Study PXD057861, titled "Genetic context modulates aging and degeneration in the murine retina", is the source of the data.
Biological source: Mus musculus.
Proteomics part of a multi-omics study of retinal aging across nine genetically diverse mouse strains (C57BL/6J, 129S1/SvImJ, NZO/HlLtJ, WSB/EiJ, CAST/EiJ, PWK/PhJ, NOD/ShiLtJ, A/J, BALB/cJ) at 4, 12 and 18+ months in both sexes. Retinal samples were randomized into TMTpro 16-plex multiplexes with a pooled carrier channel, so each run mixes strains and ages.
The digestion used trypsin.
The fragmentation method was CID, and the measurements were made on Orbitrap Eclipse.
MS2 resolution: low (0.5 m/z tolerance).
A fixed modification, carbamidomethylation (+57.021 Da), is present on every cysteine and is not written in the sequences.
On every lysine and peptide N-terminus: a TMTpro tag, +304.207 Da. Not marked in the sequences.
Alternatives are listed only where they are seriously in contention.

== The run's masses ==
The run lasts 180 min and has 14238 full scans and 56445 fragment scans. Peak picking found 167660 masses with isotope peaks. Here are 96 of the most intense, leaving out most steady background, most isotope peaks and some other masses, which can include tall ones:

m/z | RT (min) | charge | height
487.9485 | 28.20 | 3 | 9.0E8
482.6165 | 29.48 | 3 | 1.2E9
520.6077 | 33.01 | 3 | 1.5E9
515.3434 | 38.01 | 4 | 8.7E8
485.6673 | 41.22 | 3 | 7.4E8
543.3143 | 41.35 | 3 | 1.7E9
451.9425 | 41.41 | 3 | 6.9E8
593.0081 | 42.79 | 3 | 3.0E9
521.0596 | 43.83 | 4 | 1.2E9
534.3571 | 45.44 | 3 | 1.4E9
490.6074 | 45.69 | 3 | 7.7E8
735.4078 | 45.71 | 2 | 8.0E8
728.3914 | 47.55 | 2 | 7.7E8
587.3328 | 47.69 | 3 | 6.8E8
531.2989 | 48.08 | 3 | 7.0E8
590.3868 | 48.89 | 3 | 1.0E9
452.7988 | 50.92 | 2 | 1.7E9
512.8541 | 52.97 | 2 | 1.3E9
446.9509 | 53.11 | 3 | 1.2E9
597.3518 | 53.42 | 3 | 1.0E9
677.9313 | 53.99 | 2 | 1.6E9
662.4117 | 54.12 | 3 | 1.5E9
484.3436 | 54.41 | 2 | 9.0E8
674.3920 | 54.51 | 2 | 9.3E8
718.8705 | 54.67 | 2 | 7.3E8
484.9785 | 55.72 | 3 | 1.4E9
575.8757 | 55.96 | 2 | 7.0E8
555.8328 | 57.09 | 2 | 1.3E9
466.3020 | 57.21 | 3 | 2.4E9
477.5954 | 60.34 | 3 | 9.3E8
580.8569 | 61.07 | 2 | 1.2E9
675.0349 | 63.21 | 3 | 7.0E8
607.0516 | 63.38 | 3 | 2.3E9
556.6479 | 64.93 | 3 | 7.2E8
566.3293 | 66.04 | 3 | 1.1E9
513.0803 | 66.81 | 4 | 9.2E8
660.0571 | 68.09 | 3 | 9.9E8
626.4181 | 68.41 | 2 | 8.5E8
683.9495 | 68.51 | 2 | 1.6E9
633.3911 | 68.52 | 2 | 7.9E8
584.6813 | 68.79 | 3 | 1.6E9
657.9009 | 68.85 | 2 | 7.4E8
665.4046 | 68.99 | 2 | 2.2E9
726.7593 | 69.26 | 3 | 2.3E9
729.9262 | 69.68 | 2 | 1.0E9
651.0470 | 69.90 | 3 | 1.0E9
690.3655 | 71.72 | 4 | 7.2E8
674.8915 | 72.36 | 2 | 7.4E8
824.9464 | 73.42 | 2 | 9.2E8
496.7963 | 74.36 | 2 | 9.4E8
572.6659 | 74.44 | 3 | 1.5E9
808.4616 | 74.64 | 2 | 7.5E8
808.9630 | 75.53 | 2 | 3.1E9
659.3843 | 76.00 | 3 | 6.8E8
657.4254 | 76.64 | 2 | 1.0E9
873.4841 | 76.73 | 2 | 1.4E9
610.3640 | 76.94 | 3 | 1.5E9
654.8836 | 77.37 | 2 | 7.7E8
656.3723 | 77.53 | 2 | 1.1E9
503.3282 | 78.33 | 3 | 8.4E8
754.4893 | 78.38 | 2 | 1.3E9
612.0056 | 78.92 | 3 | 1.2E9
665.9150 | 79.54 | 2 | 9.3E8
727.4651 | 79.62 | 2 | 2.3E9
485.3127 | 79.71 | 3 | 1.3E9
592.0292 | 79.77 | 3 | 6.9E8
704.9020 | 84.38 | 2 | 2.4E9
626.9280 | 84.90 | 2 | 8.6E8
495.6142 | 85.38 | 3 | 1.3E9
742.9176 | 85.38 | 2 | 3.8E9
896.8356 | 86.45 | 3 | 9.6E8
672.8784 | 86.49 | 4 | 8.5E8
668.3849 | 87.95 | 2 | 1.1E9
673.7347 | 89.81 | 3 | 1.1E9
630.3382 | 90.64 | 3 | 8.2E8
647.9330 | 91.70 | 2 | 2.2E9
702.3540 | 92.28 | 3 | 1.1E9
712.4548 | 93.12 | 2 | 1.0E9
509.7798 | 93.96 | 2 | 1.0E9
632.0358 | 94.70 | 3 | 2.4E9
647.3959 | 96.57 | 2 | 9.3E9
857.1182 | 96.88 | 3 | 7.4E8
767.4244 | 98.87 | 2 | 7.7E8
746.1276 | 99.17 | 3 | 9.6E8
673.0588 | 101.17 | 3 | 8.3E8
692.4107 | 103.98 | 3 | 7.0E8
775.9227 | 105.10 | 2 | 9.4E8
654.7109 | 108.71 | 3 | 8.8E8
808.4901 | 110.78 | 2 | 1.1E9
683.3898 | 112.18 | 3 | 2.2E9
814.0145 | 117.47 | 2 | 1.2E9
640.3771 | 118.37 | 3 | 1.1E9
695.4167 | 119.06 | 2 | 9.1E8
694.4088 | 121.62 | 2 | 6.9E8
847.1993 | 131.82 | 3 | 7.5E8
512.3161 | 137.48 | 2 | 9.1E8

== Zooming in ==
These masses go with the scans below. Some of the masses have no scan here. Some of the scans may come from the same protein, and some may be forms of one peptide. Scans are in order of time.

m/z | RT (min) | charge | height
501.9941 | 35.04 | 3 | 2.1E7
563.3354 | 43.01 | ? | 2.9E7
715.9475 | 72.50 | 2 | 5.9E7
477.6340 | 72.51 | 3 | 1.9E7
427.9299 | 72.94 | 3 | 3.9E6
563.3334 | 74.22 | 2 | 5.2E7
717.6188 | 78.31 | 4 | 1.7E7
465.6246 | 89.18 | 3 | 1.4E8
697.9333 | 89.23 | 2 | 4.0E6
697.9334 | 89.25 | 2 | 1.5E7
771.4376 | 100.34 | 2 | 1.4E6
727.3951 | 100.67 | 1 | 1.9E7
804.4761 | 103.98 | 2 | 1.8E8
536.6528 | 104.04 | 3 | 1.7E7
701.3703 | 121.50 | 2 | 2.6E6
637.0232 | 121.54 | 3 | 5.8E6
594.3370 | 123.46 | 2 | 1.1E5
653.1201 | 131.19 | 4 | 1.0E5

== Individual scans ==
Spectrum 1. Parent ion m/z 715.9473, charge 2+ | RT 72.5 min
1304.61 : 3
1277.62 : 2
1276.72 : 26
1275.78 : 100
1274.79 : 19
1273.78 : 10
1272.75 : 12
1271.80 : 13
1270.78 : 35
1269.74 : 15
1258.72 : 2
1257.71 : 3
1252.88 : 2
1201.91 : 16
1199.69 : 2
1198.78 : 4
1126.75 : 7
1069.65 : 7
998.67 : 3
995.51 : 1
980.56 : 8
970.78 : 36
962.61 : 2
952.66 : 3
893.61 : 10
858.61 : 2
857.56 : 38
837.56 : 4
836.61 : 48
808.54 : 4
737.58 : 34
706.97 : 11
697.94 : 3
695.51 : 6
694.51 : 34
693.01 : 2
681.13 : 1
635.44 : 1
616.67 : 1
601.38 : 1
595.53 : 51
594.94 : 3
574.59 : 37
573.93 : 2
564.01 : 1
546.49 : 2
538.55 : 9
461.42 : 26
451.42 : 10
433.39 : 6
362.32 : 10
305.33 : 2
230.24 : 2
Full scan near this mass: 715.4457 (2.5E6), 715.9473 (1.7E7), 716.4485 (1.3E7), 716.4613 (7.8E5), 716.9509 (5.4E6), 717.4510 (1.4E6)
Peptide: GVLYVGSK
Estimated confidence: secure
Runners-up: none
Source protein: Beta-synuclein (Sncb, Q91ZZ3) (or a close relative)
Matched peaks: 362.32 b1; 451.42 y1; 461.42 b2; 538.55 y2; 546.49 a3; 574.59 b3; 595.53 y3; 694.51 y4; 695.51 y4+i; 706.97 parent-H2O²⁺; 737.58 b4; 808.54 a5; 836.61 b5; 837.56 b5+i; 857.56 y5; 858.61 y5+i; 893.61 b6; 962.61 b7-H2O; 970.78 y6; 980.56 b7; 1069.65 y7

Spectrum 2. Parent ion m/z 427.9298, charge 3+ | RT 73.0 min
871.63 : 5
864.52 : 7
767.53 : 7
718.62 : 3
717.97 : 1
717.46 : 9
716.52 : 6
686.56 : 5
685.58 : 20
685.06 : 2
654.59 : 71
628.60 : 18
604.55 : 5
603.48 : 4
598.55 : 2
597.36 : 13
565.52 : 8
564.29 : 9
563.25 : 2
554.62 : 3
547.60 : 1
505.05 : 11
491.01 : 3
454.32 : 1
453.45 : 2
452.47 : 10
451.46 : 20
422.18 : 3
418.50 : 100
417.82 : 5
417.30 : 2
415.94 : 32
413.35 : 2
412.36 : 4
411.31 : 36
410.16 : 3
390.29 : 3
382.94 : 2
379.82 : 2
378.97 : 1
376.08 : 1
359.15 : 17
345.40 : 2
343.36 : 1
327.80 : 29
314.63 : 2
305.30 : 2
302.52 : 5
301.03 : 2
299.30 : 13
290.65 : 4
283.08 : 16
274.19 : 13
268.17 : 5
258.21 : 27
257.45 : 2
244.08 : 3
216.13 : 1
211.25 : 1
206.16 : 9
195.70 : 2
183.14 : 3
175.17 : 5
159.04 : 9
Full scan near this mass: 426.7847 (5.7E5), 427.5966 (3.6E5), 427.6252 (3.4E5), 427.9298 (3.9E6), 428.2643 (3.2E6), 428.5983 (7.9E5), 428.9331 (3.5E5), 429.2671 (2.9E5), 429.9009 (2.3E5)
Peptide: IPLGWHVR
Estimated confidence: secure
Runners-up: none
Source protein: Retinoschisin (Rs1, Q9Z1L4)
Matched peaks: 159.04 imm W; 175.17 y1; 206.16 y3²⁺; 274.19 y2; 299.30 y4²⁺; 327.80 y5²⁺; 390.29 a1; 411.31 y3; 412.36 y3+i; 418.50 b1; 505.05 b6²⁺; 554.62 b7²⁺; 597.36 y4; 598.55 y4+i; 628.60 b3; 654.59 y5; 685.58 b4; 686.56 b4+i; 767.53 y6; 864.52 y7; 871.63 b5

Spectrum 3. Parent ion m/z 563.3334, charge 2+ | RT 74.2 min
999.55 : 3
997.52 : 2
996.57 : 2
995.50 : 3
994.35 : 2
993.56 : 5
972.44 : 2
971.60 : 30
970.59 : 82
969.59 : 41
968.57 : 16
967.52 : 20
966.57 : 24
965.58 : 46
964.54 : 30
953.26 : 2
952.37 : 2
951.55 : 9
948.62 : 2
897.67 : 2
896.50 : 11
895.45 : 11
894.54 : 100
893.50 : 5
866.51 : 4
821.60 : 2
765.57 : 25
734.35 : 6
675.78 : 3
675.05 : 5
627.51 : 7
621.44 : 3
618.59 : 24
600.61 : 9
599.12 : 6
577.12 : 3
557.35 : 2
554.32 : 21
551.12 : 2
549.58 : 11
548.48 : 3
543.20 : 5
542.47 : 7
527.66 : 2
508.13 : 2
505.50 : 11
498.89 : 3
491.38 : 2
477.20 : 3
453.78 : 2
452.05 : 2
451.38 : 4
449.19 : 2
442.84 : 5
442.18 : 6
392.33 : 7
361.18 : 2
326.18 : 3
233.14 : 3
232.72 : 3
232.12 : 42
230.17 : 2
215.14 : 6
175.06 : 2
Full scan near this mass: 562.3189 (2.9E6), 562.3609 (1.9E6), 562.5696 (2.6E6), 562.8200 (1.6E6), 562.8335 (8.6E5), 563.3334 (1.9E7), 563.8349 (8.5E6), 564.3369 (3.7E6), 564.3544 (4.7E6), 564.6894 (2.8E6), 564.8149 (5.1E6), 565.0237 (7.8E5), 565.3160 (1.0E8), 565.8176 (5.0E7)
Peptide: SLLFEGR
Estimated confidence: secure
Runners-up: none
Source protein: Hexokinase-1 (Hk1, P17710)
Matched peaks: 175.06 y1; 215.14 y2-NH3; 232.12 y2; 361.18 y3; 392.33 b1; 491.38 y4-NH3; 505.50 b2; 554.32 parent-H2O²⁺; 600.61 b3-H2O; 618.59 b3; 621.44 y5; 734.35 y6; 765.57 b4; 894.54 b5; 895.45 b5+i; 951.55 b6; 952.37 b6+i

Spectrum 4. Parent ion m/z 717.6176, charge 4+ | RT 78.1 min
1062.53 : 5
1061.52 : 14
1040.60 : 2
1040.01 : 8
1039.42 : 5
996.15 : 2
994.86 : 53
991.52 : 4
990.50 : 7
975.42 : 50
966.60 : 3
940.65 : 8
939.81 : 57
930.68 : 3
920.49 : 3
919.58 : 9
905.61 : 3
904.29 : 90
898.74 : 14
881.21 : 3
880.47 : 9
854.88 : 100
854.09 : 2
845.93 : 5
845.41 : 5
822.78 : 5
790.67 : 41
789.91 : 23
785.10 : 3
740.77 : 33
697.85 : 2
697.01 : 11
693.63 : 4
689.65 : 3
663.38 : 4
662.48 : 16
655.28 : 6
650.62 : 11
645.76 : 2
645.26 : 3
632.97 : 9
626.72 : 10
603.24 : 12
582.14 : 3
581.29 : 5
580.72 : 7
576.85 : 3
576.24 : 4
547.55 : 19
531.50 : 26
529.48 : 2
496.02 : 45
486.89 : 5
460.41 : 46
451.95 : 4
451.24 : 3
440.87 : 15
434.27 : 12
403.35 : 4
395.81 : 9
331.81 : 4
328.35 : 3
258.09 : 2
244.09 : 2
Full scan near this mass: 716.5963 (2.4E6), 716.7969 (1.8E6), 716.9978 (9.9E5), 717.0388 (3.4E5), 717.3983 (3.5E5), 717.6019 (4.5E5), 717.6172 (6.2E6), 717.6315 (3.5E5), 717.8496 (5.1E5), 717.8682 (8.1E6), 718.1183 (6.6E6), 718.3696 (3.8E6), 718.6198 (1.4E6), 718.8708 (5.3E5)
Peptide: EIDQEAAVEVSQLRDPQHDLDR
Estimated confidence: secure
Runners-up: none
Source protein: Cytochrome b-c1 complex subunit Rieske, mitochondrial (Uqcrfs1, Q9CR68)
Matched peaks: 395.81 b4²⁺; 403.35 y3; 434.27 b1; 440.87 y7²⁺; 460.41 b5²⁺; 496.02 b6²⁺; 529.48 b2-H2O; 531.50 b7²⁺; 547.55 b2; 603.24 y15³⁺; 626.72 y16³⁺; 632.97 y10²⁺; 650.62 y17³⁺; 655.28 y5; 662.48 b3; 663.38 b3+i; 697.01 y11²⁺; 740.77 y12²⁺; 789.91 y13²⁺; 854.88 y14²⁺; 880.47 y7; 898.74 b21³⁺; 904.29 y15²⁺; 919.58 b5; 920.49 b5+i; 939.81 y16²⁺; 975.42 y17²⁺; 990.50 b6; 991.52 b6+i; 994.86 b15²⁺; 1040.01 y18²⁺; 1061.52 b7; 1062.53 b7+i

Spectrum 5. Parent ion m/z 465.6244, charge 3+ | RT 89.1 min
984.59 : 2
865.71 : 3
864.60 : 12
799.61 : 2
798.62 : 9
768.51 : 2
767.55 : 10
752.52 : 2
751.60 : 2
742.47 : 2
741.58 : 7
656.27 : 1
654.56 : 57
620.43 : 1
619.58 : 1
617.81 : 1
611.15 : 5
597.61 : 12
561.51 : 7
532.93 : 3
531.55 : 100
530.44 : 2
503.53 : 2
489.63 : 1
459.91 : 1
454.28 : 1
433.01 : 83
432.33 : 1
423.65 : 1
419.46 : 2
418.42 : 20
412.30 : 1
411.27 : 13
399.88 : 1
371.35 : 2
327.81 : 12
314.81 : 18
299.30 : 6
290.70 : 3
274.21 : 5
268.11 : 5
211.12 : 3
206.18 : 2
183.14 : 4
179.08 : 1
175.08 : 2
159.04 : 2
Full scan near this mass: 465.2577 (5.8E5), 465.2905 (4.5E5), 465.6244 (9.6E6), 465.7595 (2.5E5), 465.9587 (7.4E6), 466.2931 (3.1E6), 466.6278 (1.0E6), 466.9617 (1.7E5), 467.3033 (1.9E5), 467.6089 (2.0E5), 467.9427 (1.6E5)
Against scan 2, the neutral mass is about 113.08 Da heavier. Shared peaks include scan 2's y3, y3²⁺, y4, y4²⁺, y5, y5²⁺, y6 and y7. Moved by the same mass, divided by the ion's charge: that scan's b3 to 741.58 (b4 here), b4 to 798.62 (b5 here), b6²⁺ to 561.51 (b7²⁺ here), b7²⁺ to 611.15 (b8²⁺ here).
Peptide: LIPLGWHVR
Estimated confidence: secure
Runners-up: none
Source protein: Retinoschisin (Rs1, Q9Z1L4)
Matched peaks: 159.04 imm W; 206.18 y3²⁺; 274.21 y2; 299.30 y4²⁺; 314.81 b3²⁺; 327.81 y5²⁺; 411.27 y3; 412.30 y3+i; 418.42 b1; 419.46 b1+i; 433.01 y7²⁺; 531.55 b2; 561.51 b7²⁺; 597.61 y4; 611.15 b8²⁺; 654.56 y5; 741.58 b4; 742.47 b4+i; 767.55 y6; 768.51 y6+i; 798.62 b5; 799.61 b5+i; 864.60 y7; 865.71 y7+i

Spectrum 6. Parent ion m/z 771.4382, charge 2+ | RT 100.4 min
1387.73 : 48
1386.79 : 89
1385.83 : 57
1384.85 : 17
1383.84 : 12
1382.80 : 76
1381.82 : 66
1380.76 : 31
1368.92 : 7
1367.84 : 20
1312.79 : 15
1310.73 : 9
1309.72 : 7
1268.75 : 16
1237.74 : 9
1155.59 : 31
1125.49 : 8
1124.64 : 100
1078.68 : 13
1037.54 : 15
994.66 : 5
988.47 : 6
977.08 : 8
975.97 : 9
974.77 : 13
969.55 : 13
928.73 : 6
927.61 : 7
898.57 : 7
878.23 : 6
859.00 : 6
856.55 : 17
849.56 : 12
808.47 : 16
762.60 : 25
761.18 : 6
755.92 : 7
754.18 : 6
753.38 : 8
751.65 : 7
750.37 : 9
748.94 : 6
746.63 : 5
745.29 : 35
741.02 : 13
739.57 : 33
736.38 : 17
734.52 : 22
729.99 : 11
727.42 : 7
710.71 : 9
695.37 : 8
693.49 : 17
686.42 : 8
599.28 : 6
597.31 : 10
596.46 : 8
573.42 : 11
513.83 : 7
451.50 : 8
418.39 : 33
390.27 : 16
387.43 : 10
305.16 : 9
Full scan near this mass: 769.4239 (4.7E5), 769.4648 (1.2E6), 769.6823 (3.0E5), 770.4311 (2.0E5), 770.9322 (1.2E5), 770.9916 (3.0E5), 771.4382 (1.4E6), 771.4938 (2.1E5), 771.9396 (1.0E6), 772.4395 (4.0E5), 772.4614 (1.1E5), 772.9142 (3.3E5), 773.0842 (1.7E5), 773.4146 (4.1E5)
Peptide: ISGMYLGEIVR
Estimated confidence: secure
Runners-up: none
Source protein: Hexokinase-1 (Hk1, P17710) (or a close relative)
Matched peaks: 387.43 y3; 390.27 a1; 418.39 b1; 573.42 y5; 686.42 y6; 693.49 b4; 762.60 parent-H2O²⁺; 849.56 y7; 856.55 b5; 969.55 b6; 1037.54 y9; 1124.64 y10; 1125.49 y10+i; 1155.59 b8; 1268.75 b9; 1367.84 b10; 1368.92 b10+i

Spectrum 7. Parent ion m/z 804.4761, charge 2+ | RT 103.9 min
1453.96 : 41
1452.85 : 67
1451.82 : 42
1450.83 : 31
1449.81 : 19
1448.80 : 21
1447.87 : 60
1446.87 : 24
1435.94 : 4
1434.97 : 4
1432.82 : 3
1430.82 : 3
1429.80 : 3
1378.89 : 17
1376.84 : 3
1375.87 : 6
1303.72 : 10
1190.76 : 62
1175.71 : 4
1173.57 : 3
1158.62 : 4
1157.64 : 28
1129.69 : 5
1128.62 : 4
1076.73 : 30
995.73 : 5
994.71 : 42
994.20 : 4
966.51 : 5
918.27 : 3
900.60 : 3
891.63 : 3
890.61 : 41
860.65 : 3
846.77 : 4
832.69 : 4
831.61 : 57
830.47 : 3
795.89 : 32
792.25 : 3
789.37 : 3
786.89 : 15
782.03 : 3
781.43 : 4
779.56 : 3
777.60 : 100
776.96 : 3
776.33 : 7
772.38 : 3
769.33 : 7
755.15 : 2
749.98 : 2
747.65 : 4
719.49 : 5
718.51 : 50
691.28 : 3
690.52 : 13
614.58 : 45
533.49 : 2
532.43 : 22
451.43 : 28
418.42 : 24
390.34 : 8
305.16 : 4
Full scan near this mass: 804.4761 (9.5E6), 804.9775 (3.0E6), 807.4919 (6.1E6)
Peptide: LNWIYYK
Estimated confidence: secure
Runners-up: none
Source protein: Retinoschisin (Rs1, Q9Z1L4)
Matched peaks: 390.34 a1; 418.42 b1; 451.43 y1; 532.43 b2; 533.49 b2+i; 614.58 y2; 690.52 a3; 718.51 b3; 719.49 b3+i; 777.60 y3; 795.89 parent-H2O²⁺; 831.61 b4; 832.69 b4+i; 890.61 y4; 891.63 y4+i; 994.71 b5; 995.73 b5+i; 1076.73 y5; 1129.69 a6; 1157.64 b6; 1158.62 b6+i; 1190.76 y6

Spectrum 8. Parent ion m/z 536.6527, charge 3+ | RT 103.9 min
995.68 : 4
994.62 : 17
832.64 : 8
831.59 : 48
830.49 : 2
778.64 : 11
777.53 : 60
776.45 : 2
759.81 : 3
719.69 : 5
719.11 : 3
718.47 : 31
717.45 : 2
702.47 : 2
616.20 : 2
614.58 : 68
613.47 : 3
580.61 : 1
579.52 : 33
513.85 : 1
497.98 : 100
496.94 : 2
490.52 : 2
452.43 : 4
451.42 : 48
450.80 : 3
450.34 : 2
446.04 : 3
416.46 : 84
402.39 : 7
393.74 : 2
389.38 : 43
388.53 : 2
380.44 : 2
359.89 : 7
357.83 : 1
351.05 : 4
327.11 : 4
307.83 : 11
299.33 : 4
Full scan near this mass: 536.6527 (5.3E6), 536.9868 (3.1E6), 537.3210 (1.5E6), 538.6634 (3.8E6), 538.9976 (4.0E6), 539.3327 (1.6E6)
Same neutral mass as scan 7, in a different charge state and at about the same time. Shared peaks include that scan's b3, b4, b5, y1, y2 and y3.
Peptide: LNWIYYK
Estimated confidence: secure
Runners-up: none
Source protein: Retinoschisin (Rs1, Q9Z1L4)
Matched peaks: 307.83 y2²⁺; 389.38 y3²⁺; 416.46 b4²⁺; 446.04 y4²⁺; 451.42 y1; 452.43 y1+i; 497.98 b5²⁺; 579.52 b6²⁺; 614.58 y2; 718.47 b3; 777.53 y3; 778.64 y3+i; 831.59 b4; 832.64 b4+i; 994.62 b5; 995.68 b5+i

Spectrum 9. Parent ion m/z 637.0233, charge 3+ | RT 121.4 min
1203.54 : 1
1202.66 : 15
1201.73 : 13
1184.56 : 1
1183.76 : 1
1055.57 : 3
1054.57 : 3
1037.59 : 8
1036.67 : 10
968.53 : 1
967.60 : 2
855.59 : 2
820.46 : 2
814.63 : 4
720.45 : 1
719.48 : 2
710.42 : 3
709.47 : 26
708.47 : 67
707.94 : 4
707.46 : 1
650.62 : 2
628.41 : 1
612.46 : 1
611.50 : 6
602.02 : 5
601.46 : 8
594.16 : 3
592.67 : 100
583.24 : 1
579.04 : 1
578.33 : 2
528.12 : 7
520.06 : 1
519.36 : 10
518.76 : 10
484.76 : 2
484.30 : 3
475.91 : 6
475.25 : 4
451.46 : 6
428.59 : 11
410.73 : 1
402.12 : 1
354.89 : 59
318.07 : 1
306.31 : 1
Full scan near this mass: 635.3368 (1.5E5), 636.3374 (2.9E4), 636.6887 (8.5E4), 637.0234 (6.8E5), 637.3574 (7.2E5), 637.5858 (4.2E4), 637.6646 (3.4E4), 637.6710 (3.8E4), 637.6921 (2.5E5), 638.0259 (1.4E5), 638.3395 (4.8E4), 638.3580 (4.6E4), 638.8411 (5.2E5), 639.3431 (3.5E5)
Peptide: PLGFTFSFPCK
Estimated confidence: secure
Runners-up: none
Source protein: Hexokinase-1 (Hk1, P17710) (or a close relative)
Matched peaks: 354.89 y3²⁺; 428.59 y4²⁺; 451.46 y1; 475.25 b6-H2O²⁺; 484.30 b6²⁺; 518.76 b7-H2O²⁺; 528.12 b7²⁺; 592.67 b8-H2O²⁺; 601.46 b8²⁺; 611.50 y2; 612.46 y2+i; 708.47 y3; 709.47 y3+i; 967.60 b6; 968.53 b6+i; 1036.67 b7-H2O; 1037.59 b7-H2O+i; 1054.57 b7; 1201.73 b8

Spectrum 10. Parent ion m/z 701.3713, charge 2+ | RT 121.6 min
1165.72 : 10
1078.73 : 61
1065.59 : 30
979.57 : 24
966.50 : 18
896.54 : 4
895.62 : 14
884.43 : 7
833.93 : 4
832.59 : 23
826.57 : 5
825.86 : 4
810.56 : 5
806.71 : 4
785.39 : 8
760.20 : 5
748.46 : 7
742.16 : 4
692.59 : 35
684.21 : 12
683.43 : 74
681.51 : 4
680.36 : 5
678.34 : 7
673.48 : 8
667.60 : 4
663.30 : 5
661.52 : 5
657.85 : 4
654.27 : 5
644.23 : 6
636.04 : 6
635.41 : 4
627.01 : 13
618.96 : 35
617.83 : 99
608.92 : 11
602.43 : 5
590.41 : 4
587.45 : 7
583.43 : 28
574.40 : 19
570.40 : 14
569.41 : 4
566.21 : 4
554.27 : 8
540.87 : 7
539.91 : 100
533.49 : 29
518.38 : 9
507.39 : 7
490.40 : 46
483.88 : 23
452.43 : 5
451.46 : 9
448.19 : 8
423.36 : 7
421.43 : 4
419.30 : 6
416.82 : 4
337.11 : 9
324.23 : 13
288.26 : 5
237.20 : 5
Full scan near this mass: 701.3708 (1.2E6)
Peptide: NVVSQFVSSM
Estimated confidence: secure
Runners-up: none
Source protein: Cytochrome b-c1 complex subunit Rieske, mitochondrial (Uqcrfs1, Q9CR68)
Matched peaks: 237.20 y2; 324.23 y3; 419.30 b1; 423.36 y4; 490.40 a2; 518.38 b2; 570.40 y5; 680.36 y6-H2O; 692.59 parent-H2O²⁺; 785.39 y7; 832.59 b5; 884.43 y8; 966.50 y9-NH3; 979.57 b6; 1078.73 b7; 1165.72 b8

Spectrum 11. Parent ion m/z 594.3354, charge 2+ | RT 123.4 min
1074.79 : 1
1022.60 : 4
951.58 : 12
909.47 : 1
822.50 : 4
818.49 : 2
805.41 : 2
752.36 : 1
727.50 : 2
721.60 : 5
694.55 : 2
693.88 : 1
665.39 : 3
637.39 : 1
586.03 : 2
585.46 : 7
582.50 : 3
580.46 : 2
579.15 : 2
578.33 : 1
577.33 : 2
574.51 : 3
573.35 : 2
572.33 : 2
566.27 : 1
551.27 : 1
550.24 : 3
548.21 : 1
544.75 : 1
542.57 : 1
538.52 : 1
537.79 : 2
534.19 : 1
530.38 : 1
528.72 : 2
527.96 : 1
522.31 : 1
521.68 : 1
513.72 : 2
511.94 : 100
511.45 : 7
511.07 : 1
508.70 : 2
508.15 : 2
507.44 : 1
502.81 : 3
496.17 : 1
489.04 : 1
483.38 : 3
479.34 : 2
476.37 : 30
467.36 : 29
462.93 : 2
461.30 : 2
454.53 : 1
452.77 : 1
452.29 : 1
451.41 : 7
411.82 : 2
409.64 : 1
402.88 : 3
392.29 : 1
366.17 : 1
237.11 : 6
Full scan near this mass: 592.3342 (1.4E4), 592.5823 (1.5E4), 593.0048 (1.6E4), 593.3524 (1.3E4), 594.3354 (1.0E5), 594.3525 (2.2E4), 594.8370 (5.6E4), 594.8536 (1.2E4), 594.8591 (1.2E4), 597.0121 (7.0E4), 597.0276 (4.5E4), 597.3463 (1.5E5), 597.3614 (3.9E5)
Peptide: GVIFTEAF
Estimated confidence: secure
Runners-up: none
Source protein: E3 UFM1-protein ligase 1 (Ufl1, Q8CCJ3)
Matched peaks: 237.11 y2; 461.30 b2; 467.36 y4; 574.51 b3; 585.46 parent-H2O²⁺; 721.60 b4; 822.50 b5; 951.58 b6; 1022.60 b7

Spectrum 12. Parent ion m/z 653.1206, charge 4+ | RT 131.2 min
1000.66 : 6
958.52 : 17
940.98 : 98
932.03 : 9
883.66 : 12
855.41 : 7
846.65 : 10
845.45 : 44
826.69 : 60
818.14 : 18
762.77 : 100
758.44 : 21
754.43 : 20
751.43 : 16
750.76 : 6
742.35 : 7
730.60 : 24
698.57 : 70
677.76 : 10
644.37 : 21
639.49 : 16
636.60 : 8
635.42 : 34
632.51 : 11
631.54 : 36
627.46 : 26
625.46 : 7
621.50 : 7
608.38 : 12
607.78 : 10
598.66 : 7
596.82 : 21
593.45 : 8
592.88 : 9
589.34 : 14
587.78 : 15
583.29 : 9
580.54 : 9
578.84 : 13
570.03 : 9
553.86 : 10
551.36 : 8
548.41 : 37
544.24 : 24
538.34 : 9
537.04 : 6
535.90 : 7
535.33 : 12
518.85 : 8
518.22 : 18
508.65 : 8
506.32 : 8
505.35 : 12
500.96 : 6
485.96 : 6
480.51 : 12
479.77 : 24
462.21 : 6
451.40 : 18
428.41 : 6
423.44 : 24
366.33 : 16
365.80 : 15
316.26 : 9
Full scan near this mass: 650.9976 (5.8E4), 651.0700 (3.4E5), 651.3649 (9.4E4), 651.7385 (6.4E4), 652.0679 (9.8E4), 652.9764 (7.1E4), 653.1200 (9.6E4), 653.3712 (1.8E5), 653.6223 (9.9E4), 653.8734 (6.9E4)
Peptide: VNIVDLQQVINVDLTHIESR
Estimated confidence: secure
Runners-up: none
Source protein: E3 UFM1-protein ligase 1 (Ufl1, Q8CCJ3)
Matched peaks: 428.41 y7²⁺; 518.22 b2; 551.36 y14³⁺; 631.54 b3; 632.51 b3+i; 698.57 y12²⁺; 742.35 y6; 762.77 y13²⁺; 826.69 y14²⁺; 845.45 b5; 846.65 b5+i; 855.41 y7; 940.98 y16²⁺; 958.52 b6

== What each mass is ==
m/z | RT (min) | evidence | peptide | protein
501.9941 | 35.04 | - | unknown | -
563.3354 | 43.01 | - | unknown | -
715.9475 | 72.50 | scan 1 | GVLYVGSK | Sncb (or a close relative)
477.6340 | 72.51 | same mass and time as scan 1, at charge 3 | GVLYVGSK | Sncb (or a close relative)
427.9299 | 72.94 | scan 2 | IPLGWHVR | Rs1
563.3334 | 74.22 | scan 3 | SLLFEGR | Hk1
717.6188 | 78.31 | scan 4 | EIDQEAAVEVSQLRDPQHDLDR | Uqcrfs1
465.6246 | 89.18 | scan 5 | LIPLGWHVR | Rs1
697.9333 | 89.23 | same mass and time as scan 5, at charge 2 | LIPLGWHVR | Rs1
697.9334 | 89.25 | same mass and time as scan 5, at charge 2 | LIPLGWHVR | Rs1
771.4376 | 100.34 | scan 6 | ISGMYLGEIVR | Hk1 (or a close relative)
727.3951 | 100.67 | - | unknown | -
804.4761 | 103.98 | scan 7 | LNWIYYK | Rs1
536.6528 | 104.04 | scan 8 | LNWIYYK | Rs1
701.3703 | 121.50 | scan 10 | NVVSQFVSSM | Uqcrfs1
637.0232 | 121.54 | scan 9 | PLGFTFSFPCK | Hk1 (or a close relative)
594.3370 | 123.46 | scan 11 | GVIFTEAF | Ufl1
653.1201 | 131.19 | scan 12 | VNIVDLQQVINVDLTHIESR | Ufl1

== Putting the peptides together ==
- Scans 2, 5, 7 and 8: 3 peptides of Retinoschisin (Rs1, Q9Z1L4). These scans cover residues 161-167 and 201-209 of its 224 residues.
- Scans 3, 6 and 9: 3 peptides of Hexokinase-1 (Hk1, P17710). These scans cover residues 373-379, 653-663 and 801-811 of its 974 residues. 2 of the peptides could also come from a close relative.
- Scans 4 and 10: 2 peptides of Cytochrome b-c1 complex subunit Rieske, mitochondrial (Uqcrfs1, Q9CR68). These scans cover residues 131-140 and 183-204 of its 274 residues.
- Scans 11 and 12: 2 peptides of E3 UFM1-protein ligase 1 (Ufl1, Q8CCJ3). These scans cover residues 77-96 and 175-182 of its 793 residues.